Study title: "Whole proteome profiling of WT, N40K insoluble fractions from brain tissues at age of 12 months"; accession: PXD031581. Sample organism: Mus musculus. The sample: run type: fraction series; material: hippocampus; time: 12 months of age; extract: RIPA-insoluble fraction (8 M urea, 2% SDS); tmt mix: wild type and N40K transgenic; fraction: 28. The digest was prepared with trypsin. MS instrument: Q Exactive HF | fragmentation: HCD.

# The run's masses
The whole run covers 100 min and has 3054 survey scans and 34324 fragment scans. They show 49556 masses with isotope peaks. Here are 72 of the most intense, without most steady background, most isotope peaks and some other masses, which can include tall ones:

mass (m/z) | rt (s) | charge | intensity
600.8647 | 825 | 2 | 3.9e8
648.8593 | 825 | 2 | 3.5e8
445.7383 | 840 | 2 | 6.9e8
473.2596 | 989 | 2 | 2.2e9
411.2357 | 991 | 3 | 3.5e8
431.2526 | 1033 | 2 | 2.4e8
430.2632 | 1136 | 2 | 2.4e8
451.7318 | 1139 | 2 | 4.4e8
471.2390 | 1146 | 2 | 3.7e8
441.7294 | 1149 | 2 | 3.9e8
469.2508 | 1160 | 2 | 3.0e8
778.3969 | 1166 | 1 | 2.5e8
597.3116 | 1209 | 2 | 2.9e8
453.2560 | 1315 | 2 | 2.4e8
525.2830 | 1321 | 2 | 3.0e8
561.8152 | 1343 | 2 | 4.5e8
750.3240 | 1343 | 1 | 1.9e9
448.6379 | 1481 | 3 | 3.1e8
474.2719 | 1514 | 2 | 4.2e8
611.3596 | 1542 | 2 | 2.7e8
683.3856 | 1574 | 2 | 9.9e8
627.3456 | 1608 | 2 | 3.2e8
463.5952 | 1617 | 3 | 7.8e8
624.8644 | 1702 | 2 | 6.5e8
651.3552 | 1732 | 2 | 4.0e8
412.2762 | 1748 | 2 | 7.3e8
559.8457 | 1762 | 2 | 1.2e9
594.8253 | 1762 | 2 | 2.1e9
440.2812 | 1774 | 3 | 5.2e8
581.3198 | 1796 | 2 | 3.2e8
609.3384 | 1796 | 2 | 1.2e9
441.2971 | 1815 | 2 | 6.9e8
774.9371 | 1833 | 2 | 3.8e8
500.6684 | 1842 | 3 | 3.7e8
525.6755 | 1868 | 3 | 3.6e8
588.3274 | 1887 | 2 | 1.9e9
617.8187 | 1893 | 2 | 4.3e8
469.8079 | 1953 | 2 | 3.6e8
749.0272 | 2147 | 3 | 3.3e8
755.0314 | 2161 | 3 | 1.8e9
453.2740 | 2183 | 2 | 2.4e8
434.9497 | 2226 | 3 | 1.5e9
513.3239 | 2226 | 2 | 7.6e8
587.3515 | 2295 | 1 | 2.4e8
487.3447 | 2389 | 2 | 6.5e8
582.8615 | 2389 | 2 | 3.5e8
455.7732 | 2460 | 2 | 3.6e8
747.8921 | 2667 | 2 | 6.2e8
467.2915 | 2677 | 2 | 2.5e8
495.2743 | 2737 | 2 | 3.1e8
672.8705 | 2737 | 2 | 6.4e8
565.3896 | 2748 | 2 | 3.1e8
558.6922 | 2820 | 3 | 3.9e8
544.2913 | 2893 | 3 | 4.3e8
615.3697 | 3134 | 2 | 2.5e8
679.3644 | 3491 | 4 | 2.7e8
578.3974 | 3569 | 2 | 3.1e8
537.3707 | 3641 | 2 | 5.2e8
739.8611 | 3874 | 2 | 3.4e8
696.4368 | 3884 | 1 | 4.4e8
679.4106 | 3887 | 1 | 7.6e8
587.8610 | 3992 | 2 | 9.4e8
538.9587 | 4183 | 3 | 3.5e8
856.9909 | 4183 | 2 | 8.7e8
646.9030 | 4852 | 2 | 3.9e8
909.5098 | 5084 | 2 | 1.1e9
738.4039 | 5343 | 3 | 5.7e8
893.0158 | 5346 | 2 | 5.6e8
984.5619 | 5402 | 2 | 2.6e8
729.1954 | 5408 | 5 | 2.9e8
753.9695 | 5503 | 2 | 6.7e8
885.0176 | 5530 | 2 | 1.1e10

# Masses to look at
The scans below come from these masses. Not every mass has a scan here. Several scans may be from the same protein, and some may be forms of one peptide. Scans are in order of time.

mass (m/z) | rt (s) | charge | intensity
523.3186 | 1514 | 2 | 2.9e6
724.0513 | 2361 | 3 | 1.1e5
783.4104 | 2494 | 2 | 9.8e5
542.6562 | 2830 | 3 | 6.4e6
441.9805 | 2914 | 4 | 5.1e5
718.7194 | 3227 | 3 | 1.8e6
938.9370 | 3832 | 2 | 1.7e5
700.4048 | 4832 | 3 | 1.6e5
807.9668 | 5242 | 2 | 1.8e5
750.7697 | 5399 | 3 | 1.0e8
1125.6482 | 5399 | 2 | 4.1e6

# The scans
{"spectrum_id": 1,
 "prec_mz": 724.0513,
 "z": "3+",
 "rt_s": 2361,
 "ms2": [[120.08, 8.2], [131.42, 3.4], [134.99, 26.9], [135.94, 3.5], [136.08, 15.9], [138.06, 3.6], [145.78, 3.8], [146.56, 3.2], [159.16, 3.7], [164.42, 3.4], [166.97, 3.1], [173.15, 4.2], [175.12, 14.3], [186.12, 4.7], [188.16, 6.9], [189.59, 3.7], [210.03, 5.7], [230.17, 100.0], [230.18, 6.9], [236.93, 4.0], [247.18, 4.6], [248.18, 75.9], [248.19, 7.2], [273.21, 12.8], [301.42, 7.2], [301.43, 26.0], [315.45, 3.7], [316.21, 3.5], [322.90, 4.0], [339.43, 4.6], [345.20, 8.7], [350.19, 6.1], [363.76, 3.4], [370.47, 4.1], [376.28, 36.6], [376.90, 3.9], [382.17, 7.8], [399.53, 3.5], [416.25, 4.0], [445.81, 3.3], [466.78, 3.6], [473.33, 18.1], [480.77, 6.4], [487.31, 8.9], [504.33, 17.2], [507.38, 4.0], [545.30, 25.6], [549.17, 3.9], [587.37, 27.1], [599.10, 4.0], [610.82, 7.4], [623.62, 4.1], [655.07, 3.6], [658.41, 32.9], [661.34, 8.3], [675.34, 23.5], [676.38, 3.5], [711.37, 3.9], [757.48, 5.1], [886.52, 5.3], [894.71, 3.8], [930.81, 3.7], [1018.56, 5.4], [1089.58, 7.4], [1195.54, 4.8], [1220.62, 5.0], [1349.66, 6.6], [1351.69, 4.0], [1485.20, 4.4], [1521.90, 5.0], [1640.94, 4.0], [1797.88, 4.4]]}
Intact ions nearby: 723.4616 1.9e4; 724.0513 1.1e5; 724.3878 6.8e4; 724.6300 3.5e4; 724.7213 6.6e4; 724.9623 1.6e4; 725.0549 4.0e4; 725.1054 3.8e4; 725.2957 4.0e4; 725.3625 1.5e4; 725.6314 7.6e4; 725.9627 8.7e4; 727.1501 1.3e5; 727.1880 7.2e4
Marked peaks: 230.17 -> whole tag, 345.20 -> b1, 376.28 -> y1, 416.25 -> b3²⁺, 480.77 -> b4²⁺, 487.31 -> y2-NH3, 504.33 -> y2, 545.30 -> b5²⁺, 587.37 -> y3-CH4SO, 610.82 -> b6²⁺, 658.41 -> y4-CH4SO, 675.34 -> b7²⁺, 757.48 -> y5-CH4SO, 886.52 -> y6-CH4SO, 1089.58 -> b5, 1220.62 -> b6, 1349.66 -> b7
Assignment: [TMT6plex]-DK[TMT6plex]EEEMEVAM[Oxidation]QK[TMT6plex] 99%
Protein: Serine/threonine-protein kinase MRCK beta (Cdc42bpb, Q7TT50)

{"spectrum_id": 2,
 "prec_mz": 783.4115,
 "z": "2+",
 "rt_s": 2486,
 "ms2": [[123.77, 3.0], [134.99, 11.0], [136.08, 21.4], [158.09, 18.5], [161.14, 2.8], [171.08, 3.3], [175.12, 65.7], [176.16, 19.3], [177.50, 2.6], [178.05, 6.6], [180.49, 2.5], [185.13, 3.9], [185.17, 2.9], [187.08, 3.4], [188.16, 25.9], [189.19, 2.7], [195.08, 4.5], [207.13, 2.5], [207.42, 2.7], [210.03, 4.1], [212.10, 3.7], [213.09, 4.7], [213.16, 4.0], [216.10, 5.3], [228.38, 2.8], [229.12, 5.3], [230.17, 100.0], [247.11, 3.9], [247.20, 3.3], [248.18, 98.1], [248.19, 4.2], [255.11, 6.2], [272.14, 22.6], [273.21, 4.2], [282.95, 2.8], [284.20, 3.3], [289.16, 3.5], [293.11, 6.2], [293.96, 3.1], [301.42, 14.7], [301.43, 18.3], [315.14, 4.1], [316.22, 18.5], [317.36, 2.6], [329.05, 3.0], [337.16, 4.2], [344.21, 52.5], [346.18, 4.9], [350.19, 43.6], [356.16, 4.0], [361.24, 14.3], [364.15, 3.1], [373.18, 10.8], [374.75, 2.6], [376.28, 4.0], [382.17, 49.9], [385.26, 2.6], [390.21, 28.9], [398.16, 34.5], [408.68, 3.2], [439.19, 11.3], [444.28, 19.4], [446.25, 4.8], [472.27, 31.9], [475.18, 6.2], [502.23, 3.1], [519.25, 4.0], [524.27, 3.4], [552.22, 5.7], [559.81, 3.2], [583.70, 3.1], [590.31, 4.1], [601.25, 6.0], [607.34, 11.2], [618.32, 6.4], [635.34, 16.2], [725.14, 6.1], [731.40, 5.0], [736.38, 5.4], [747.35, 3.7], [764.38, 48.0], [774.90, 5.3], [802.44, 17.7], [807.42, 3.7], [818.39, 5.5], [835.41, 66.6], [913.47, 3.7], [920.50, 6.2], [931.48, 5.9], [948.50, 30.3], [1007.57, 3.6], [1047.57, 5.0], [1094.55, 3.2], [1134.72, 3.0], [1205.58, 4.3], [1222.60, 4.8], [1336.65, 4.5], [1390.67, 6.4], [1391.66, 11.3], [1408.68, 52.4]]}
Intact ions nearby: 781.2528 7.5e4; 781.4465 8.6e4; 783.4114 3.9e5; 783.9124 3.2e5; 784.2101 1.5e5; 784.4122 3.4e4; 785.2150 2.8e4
Marked peaks: 136.08 -> immonium Y, 158.09 -> y1-NH3, 175.12 -> y1, 185.13 -> internal-AL, 185.17 -> internal-LV-CO, 213.16 -> internal-LV, 216.10 -> internal-TN, 229.12 -> internal-VE, 230.17 -> whole tag, 272.14 -> y2-NH3, 284.20 -> internal-ALV, 289.16 -> y2, 293.11 -> internal-YE, 316.22 -> a1, 344.21 -> b1, 364.15 -> internal-YEA, 373.18 -> y3-NH3, 390.21 -> y3, 444.28 -> a2, 472.27 -> b2, 502.23 -> y4-NH3, 519.25 -> y4, 607.34 -> a3, 618.32 -> y5, 635.34 -> b3, 731.40 -> y6, 736.38 -> a4, 747.35 -> b4-NH3, 764.38 -> b4, 774.90 -> precursor-NH3²⁺, 802.44 -> y7, 807.42 -> a5, 818.39 -> b5-NH3, 835.41 -> b5, 913.47 -> y8-H2O, 920.50 -> a6, 931.48 -> y8, 948.50 -> b6, 1047.57 -> b7, 1094.55 -> y9, 1205.58 -> y10-NH3, 1222.60 -> y10
Assignment: [TMT6plex]-NQYEALVETNR 99%

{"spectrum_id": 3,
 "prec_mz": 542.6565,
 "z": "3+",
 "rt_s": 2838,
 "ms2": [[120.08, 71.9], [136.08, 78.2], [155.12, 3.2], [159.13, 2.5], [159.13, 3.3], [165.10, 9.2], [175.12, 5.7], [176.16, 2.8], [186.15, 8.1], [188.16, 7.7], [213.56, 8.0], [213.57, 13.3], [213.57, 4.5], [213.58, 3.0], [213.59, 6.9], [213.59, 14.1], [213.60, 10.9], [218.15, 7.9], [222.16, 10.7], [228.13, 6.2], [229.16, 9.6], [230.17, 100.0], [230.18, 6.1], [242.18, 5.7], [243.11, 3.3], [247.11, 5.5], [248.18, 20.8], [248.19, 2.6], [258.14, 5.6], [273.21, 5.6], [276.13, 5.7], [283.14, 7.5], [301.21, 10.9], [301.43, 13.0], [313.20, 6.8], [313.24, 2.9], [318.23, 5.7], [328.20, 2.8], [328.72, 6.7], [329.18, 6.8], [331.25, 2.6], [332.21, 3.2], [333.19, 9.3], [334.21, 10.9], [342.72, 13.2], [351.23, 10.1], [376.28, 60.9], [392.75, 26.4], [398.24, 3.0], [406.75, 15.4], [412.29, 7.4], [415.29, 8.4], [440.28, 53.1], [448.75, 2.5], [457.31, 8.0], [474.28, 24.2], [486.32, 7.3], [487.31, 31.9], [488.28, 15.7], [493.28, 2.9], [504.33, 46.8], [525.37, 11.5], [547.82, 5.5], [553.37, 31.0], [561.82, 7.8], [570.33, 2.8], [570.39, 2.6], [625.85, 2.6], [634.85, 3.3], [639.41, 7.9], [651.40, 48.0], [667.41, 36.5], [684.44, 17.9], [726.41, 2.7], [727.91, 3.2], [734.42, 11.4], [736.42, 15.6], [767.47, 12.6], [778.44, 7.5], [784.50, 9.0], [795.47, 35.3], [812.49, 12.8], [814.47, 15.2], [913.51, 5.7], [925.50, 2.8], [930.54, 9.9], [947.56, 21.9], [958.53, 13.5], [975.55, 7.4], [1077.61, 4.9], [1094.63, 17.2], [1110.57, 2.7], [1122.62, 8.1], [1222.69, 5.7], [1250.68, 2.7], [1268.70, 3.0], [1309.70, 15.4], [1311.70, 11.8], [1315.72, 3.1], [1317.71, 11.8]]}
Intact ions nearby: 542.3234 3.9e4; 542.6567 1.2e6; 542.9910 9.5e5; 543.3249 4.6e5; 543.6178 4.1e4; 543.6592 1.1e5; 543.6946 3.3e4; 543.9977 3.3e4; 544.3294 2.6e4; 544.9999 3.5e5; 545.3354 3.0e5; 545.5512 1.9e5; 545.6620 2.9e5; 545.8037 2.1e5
Marked peaks: 120.08 -> immonium F, 136.08 -> immonium Y, 228.13 -> internal-LN, 229.16 -> b2²⁺, 230.17 -> whole tag, 243.11 -> internal-NQ, 273.21 -> a1, 276.13 -> internal-FQ, 301.21 -> b1, 334.21 -> b4-NH3²⁺, 342.72 -> b4²⁺, 376.28 -> y1, 398.24 -> b5-NH3²⁺, 406.75 -> b5²⁺, 440.28 -> b2-NH3, 457.31 -> b2, 486.32 -> y2-H2O, 487.31 -> y2-NH3, 488.28 -> b6²⁺, 504.33 -> y2, 553.37 -> b3-NH3, 561.82 -> b7²⁺, 570.39 -> b3, 625.85 -> b8²⁺, 651.40 -> y3, 667.41 -> b4-NH3, 684.44 -> b4, 784.50 -> a5, 795.47 -> b5-NH3, 812.49 -> b5, 814.47 -> y4, 925.50 -> y5-NH3, 947.56 -> a6, 958.53 -> b6-NH3, 975.55 -> b6, 1094.63 -> a7, 1122.62 -> b7, 1222.69 -> a8, 1250.68 -> b8
Assignment: [TMT6plex]-ARLNQYFQK[TMT6plex] 99%
Protein: ATP-dependent RNA helicase A (Dhx9, O70133)

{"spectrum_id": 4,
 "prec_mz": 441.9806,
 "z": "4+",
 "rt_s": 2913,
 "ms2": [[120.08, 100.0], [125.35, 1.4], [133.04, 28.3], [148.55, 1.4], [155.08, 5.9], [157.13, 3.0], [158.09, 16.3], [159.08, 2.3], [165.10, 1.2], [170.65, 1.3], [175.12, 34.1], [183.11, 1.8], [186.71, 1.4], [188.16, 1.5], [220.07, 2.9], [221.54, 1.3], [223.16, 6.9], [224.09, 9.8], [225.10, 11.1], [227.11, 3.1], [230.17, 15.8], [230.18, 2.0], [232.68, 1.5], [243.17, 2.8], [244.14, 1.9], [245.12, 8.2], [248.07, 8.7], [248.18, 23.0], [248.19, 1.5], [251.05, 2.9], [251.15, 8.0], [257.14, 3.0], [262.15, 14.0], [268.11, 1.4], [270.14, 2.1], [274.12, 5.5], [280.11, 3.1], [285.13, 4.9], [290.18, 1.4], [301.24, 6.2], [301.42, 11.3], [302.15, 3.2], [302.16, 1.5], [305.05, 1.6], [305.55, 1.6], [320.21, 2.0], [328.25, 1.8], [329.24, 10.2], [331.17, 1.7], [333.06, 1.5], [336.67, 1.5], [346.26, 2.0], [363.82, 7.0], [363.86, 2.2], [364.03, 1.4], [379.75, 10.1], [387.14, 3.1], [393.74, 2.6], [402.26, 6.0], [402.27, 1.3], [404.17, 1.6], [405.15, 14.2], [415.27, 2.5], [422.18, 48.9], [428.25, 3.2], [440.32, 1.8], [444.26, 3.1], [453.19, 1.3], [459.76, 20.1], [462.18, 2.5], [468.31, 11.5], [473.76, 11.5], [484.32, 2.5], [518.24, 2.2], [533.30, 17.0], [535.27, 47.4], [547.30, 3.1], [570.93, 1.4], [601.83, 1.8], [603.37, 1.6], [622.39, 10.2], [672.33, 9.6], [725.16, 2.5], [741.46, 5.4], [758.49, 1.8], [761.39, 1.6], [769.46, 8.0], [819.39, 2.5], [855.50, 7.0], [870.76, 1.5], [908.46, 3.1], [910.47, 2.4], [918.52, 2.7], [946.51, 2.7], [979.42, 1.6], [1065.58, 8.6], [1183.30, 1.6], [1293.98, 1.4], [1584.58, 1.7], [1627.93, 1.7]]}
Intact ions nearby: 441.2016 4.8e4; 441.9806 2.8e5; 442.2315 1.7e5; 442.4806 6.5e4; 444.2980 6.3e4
Marked peaks: 120.08 -> immonium F, 133.04 -> immonium C(cam), 155.08 -> internal-PG, 158.09 -> y1-NH3, 175.12 -> y1, 220.07 -> internal-C[Carbamidomethyl]S-CO, 223.16 -> internal-HL-CO, 230.17 -> whole tag, 243.17 -> b2²⁺, 244.14 -> y2-H2O, 245.12 -> y2-NH3, 248.07 -> internal-C[Carbamidomethyl]S, 251.15 -> internal-HL, 257.14 -> internal-FH-CO, 262.15 -> y2, 274.12 -> internal-LC[Carbamidomethyl], 285.13 -> internal-FH, 301.24 -> a1, 302.15 -> internal-PGF, 320.21 -> b4²⁺, 329.24 -> b1, 336.67 -> y5²⁺, 393.74 -> b5²⁺, 404.17 -> y3-H2O, 405.15 -> y3-NH3, 422.18 -> y3, 462.18 -> internal-PGFC[Carbamidomethyl], 468.31 -> b2-NH3, 473.76 -> b6²⁺, 518.24 -> y4-NH3, 535.27 -> y4, 547.30 -> b7²⁺, 622.39 -> b4-NH3, 672.33 -> y5, 769.46 -> b5-NH3, 819.39 -> y6, 918.52 -> a6, 946.51 -> b6, 979.42 -> y7
Assignment: [TMT6plex]-VRPGFC[Carbamidomethyl]FHLC[Carbamidomethyl]SR 99%
Protein: ATP-dependent RNA helicase A (Dhx9, O70133)

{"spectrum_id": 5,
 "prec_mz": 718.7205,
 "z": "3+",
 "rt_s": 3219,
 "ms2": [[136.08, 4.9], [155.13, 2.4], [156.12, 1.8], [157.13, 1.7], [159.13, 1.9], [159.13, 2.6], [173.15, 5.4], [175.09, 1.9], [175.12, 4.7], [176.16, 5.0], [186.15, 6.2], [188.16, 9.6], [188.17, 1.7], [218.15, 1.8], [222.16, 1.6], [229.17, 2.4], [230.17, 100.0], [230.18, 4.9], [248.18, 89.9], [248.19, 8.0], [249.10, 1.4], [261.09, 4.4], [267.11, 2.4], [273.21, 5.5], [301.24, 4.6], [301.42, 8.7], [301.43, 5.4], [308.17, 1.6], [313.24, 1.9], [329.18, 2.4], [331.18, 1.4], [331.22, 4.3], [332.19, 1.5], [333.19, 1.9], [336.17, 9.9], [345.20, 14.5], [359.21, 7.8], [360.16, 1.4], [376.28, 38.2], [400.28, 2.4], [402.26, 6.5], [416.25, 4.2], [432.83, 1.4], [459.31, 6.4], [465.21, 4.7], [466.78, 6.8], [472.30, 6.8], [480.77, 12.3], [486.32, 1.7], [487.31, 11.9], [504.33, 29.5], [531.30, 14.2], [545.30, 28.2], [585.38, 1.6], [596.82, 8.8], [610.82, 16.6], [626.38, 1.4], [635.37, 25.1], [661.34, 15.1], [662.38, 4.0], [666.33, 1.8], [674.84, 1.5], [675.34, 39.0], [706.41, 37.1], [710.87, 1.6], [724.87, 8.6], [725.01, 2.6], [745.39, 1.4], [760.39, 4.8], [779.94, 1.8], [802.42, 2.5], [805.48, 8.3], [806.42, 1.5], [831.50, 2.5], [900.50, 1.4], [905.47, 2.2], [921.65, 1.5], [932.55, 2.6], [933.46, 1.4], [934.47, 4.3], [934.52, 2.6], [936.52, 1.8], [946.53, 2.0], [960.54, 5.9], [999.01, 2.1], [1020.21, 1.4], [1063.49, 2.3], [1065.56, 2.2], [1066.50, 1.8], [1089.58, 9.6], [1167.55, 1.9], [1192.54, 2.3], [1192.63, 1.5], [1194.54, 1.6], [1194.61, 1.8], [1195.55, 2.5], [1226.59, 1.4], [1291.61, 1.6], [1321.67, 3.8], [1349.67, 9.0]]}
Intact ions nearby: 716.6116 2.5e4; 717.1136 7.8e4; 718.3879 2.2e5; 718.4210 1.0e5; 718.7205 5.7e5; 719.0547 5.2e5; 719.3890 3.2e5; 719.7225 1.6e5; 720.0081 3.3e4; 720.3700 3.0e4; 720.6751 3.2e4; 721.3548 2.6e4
Relative to scan 1, the neutral mass is about 15.99 Da lighter. The peaks in common include that scan's b4²⁺, b5, b5²⁺, b6²⁺, b7, b7²⁺, y1 and y2.
Marked peaks: 230.17 -> whole tag, 261.09 -> internal-EM, 345.20 -> b1, 360.16 -> internal-MEV, 376.28 -> y1, 416.25 -> b3²⁺, 480.77 -> b4²⁺, 486.32 -> y2-H2O, 487.31 -> y2-NH3, 504.33 -> y2, 545.30 -> b5²⁺, 610.82 -> b6²⁺, 635.37 -> y3, 666.33 -> b7-H2O²⁺, 675.34 -> b7²⁺, 706.41 -> y4, 724.87 -> b8²⁺, 745.39 -> internal-K[TMT6plex]EEE, 760.39 -> b9²⁺, 805.48 -> y5, 831.50 -> b3, 905.47 -> y11²⁺, 932.55 -> a4, 934.52 -> y6, 960.54 -> b4, 1065.56 -> y7, 1089.58 -> b5, 1194.61 -> y8, 1321.67 -> a7, 1349.67 -> b7
Assignment: [TMT6plex]-DK[TMT6plex]EEEMEVAMQK[TMT6plex] 99%
Protein: Serine/threonine-protein kinase MRCK beta (Cdc42bpb, Q7TT50)

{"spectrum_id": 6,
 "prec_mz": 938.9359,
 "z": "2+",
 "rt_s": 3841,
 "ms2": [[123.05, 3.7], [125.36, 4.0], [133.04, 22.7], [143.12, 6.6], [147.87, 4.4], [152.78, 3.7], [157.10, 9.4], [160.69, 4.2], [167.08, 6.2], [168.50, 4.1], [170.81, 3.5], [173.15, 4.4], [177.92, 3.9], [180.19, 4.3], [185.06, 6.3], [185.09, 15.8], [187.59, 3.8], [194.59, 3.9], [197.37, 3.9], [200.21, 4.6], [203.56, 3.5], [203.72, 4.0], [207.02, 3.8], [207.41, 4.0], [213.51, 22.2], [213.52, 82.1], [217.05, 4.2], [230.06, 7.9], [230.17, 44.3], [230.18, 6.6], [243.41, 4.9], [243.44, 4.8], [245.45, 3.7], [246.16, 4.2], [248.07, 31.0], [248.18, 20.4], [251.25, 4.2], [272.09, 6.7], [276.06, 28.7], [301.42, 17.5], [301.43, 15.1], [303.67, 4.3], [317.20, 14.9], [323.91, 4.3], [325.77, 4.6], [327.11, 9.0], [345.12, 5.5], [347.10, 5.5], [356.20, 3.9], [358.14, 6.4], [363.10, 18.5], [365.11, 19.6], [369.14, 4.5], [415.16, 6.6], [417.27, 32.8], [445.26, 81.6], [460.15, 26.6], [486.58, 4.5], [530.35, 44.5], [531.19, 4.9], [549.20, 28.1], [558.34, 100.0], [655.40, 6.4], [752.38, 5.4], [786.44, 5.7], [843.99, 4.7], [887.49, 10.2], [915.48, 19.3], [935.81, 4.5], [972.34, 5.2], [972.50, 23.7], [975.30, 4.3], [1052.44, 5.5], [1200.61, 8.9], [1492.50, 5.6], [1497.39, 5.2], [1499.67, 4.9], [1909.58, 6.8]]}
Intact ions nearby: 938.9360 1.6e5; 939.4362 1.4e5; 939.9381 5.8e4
Marked peaks: 133.04 -> immonium C(cam), 230.17 -> whole tag, 317.20 -> b1, 327.11 -> internal-PSC[Carbamidomethyl]-H2O, 345.12 -> internal-PSC[Carbamidomethyl], 347.10 -> y3-H2O, 358.14 -> internal-PME, 363.10 -> internal-SC[Carbamidomethyl]D, 365.11 -> y3, 415.16 -> internal-PMEG, 417.27 -> a2, 445.26 -> b2, 460.15 -> internal-PSC[Carbamidomethyl]D, 530.35 -> a3, 531.19 -> y5-H2O, 549.20 -> y5, 558.34 -> b3, 655.40 -> b4, 786.44 -> b5, 887.49 -> a6, 915.48 -> b6, 972.50 -> b7, 1200.61 -> b9
Assignment: [TMT6plex]-SQLPMEGLDQPSC[Carbamidomethyl]DA 99%
Protein: Serine/threonine-protein kinase MRCK beta (Cdc42bpb, Q7TT50)

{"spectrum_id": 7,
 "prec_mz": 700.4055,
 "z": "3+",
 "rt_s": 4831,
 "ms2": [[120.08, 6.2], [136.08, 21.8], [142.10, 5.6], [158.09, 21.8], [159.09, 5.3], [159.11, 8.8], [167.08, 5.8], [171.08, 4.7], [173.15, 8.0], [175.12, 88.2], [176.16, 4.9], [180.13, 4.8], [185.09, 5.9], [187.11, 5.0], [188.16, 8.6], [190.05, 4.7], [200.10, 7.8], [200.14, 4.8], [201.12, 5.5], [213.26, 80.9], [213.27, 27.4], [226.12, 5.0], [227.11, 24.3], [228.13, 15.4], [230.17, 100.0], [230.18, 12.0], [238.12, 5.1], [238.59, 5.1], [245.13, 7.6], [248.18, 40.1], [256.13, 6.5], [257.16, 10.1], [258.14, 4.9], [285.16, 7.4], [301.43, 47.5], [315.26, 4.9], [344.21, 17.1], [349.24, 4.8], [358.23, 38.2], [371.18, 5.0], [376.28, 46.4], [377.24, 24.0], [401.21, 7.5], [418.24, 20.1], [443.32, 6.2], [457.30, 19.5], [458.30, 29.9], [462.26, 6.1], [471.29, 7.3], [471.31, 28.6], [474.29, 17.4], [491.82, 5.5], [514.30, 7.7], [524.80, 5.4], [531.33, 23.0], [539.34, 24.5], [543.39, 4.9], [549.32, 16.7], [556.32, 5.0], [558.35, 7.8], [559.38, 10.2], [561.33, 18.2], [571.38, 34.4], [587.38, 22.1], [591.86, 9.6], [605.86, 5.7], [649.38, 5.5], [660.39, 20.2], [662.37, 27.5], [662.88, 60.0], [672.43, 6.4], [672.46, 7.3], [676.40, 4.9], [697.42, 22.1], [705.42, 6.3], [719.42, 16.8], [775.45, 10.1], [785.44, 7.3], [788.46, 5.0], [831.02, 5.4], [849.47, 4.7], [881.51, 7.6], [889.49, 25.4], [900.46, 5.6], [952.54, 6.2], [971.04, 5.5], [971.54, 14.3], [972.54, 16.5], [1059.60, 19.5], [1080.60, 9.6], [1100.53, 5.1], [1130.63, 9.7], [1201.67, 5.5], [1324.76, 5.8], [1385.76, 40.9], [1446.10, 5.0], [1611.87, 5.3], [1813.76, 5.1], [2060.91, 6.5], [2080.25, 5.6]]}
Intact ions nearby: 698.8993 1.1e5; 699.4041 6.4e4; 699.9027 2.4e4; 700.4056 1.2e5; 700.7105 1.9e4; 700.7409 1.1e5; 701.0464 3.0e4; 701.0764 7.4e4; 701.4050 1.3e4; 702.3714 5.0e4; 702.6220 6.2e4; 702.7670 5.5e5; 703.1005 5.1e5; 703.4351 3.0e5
Marked peaks: 158.09 -> y1-NH3, 175.12 -> y1, 200.10 -> internal-AAG, 230.17 -> whole tag, 238.12 -> internal-PSA-H2O, 256.13 -> internal-PSA, 257.16 -> y2-NH3, 258.14 -> internal-IGS, 285.16 -> internal-GIN, 358.23 -> b1, 401.21 -> y4-NH3, 418.24 -> y4, 443.32 -> a2, 471.31 -> b2, 514.30 -> y5-NH3, 531.33 -> y5, 549.32 -> b9²⁺, 558.35 -> b3, 605.86 -> b10²⁺, 662.37 -> y6, 662.88 -> b11²⁺, 697.42 -> b4-NH3, 719.42 -> b12²⁺, 775.45 -> y7, 881.51 -> b6-NH3, 889.49 -> y8, 952.54 -> b7-NH3, 1059.60 -> y10, 1080.60 -> b9-NH3, 1130.63 -> y11, 1201.67 -> y12, 1324.76 -> b11, 1385.76 -> y14, 1611.87 -> y16-NH3
Assignment: [TMT6plex]-QISRPSAAGINLMIGSVR 99%
Protein: ATP-dependent RNA helicase A (Dhx9, O70133)

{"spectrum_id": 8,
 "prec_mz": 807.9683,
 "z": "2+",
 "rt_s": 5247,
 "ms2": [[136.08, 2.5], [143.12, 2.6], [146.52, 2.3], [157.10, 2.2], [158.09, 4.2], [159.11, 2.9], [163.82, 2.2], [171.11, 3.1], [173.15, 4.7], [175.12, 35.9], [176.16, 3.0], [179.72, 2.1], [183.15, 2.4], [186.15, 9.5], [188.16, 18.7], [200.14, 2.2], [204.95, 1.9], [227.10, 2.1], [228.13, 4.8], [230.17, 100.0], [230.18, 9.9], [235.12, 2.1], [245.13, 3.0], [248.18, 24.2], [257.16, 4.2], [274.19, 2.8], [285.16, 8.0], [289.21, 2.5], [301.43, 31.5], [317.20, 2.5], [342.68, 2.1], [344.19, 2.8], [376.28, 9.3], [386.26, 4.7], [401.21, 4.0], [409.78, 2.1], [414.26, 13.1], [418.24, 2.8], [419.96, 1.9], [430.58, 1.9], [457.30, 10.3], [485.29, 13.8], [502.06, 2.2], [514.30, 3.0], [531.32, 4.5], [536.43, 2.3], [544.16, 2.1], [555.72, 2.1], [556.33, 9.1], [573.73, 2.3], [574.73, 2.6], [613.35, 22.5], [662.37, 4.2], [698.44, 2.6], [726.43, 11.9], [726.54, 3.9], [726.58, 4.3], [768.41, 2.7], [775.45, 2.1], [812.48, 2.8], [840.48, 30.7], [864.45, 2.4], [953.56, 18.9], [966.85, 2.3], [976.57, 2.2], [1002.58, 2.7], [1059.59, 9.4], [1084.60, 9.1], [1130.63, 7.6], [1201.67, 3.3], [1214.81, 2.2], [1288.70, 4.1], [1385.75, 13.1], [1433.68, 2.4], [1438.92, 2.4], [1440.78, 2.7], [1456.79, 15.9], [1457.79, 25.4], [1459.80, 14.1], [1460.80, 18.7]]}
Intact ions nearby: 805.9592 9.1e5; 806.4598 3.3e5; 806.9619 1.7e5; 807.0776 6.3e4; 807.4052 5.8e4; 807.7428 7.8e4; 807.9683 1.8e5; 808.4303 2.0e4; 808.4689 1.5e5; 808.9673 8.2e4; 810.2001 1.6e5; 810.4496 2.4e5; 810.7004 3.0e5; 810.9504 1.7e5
Compared with scan 7, the neutral mass is about 484.27 Da lighter. Shared peaks include scan 7's y1, y4, y5, y6, y7, y10, y11 and y12. Moved by the same mass: scan 7's b11 to 840.48 (b7 here).
Marked peaks: 158.09 -> y1-NH3, 175.12 -> y1, 230.17 -> whole tag, 257.16 -> y2-NH3, 274.19 -> y2, 285.16 -> internal-GIN, 344.19 -> y3-NH3, 386.26 -> a2, 401.21 -> y4-NH3, 414.26 -> b2, 418.24 -> y4, 457.30 -> a3, 485.29 -> b3, 514.30 -> y5-NH3, 531.32 -> y5, 556.33 -> b4, 613.35 -> b5, 662.37 -> y6, 698.44 -> a6, 726.43 -> b6, 775.45 -> y7, 812.48 -> a7, 840.48 -> b7, 953.56 -> b8, 1002.58 -> y9, 1059.59 -> y10, 1084.60 -> b9, 1130.63 -> y11, 1201.67 -> y12, 1288.70 -> y13
Assignment: [TMT6plex]-PSAAGINLMIGSVR 99%
Protein: ATP-dependent RNA helicase A (Dhx9, O70133)

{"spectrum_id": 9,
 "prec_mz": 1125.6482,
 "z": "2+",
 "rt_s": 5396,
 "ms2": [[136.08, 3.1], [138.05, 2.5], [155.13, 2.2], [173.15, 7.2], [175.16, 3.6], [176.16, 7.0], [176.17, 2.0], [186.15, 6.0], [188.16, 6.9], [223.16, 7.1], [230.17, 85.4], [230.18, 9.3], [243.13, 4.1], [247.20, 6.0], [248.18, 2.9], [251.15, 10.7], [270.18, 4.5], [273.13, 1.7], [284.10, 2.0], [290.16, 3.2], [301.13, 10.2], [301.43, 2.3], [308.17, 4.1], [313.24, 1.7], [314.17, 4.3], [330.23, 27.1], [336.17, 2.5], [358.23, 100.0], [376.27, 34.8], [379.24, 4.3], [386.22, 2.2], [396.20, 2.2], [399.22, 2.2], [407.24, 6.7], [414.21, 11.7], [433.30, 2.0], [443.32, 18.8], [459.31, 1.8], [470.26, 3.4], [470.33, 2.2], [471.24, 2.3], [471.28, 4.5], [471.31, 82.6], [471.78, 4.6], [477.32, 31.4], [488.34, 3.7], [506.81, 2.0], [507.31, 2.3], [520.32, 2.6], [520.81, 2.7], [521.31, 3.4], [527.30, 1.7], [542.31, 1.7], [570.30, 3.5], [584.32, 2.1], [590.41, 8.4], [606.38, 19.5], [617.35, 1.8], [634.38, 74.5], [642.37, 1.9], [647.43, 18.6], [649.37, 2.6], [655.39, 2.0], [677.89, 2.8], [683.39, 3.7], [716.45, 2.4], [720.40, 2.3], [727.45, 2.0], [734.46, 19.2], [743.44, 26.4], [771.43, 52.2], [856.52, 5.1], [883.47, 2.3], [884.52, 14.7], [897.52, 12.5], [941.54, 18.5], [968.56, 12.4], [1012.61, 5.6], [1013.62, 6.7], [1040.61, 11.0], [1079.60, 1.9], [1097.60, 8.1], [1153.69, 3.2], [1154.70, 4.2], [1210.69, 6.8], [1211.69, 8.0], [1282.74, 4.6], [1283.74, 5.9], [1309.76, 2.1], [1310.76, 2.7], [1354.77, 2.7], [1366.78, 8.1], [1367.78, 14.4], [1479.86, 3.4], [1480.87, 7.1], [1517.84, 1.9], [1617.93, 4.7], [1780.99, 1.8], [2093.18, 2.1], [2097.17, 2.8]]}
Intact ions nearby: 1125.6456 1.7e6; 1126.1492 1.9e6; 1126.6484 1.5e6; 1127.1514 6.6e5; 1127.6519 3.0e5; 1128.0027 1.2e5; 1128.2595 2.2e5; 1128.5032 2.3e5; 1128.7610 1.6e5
Marked peaks: 136.08 -> immonium Y, 223.16 -> internal-HL-CO, 230.17 -> whole tag, 243.13 -> internal-IE, 251.15 -> internal-HL, 270.18 -> internal-LGV, 273.13 -> internal-YH-CO, 301.13 -> internal-YH, 308.17 -> internal-HLG, 314.17 -> internal-IEA, 330.23 -> a1, 358.23 -> b1, 376.27 -> y1, 399.22 -> internal-GVIE, 407.24 -> internal-HLGV, 414.21 -> internal-LYH, 443.32 -> a2, 459.31 -> y2-H2O, 471.24 -> internal-YHLG, 471.31 -> b2, 477.32 -> y2, 527.30 -> internal-LYHL, 590.41 -> y3, 606.38 -> a3, 617.35 -> b3-NH3, 634.38 -> b3, 647.43 -> y4, 716.45 -> y5-H2O, 734.46 -> y5, 743.44 -> a4, 771.43 -> b4, 856.52 -> a5, 884.52 -> b5, 897.52 -> y6, 941.54 -> b6, 968.56 -> y7, 1012.61 -> a7, 1013.62 -> a7 13C, 1040.61 -> b7, 1079.60 -> y8-H2O, 1097.60 -> y8, 1153.69 -> b8, 1154.70 -> b8 13C, 1210.69 -> y9, 1211.69 -> y9 13C, 1282.74 -> b9, 1283.74 -> b9 13C, 1309.76 -> y10, 1310.76 -> y10 13C, 1366.78 -> y11, 1479.86 -> y12
Assignment: [TMT6plex]-QLYHLGVIEAYSGLTK[TMT6plex] 99%
Protein: ATP-dependent RNA helicase A (Dhx9, O70133)

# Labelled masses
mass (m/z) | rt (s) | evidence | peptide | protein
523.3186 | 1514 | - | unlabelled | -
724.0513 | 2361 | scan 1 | [TMT6plex]-DK[TMT6plex]EEEMEVAM[Oxidation]QK[TMT6plex] | Cdc42bpb
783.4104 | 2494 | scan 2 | [TMT6plex]-NQYEALVETNR | -
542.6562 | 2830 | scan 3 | [TMT6plex]-ARLNQYFQK[TMT6plex] | Dhx9
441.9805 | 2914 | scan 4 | [TMT6plex]-VRPGFC[Carbamidomethyl]FHLC[Carbamidomethyl]SR | Dhx9
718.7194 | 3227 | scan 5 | [TMT6plex]-DK[TMT6plex]EEEMEVAMQK[TMT6plex] | Cdc42bpb
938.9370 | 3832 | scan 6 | [TMT6plex]-SQLPMEGLDQPSC[Carbamidomethyl]DA | Cdc42bpb
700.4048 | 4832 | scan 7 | [TMT6plex]-QISRPSAAGINLMIGSVR | Dhx9
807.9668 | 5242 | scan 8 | [TMT6plex]-PSAAGINLMIGSVR | Dhx9
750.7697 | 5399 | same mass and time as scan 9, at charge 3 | [TMT6plex]-QLYHLGVIEAYSGLTK[TMT6plex] | Dhx9
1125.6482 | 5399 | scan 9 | [TMT6plex]-QLYHLGVIEAYSGLTK[TMT6plex] | Dhx9

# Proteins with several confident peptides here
- Scans 1, 5 and 6: 2 peptides of Serine/threonine-protein kinase MRCK beta (Cdc42bpb, Q7TT50). These scans cover residues 600-611 and 1699-1713 of its 1713 residues.
- Scans 3, 4, 7, 8 and 9: 5 peptides of ATP-dependent RNA helicase A (Dhx9, O70133). These scans cover residues 185-193, 251-266, 770-781 and 1138-1155 of its 1380 residues.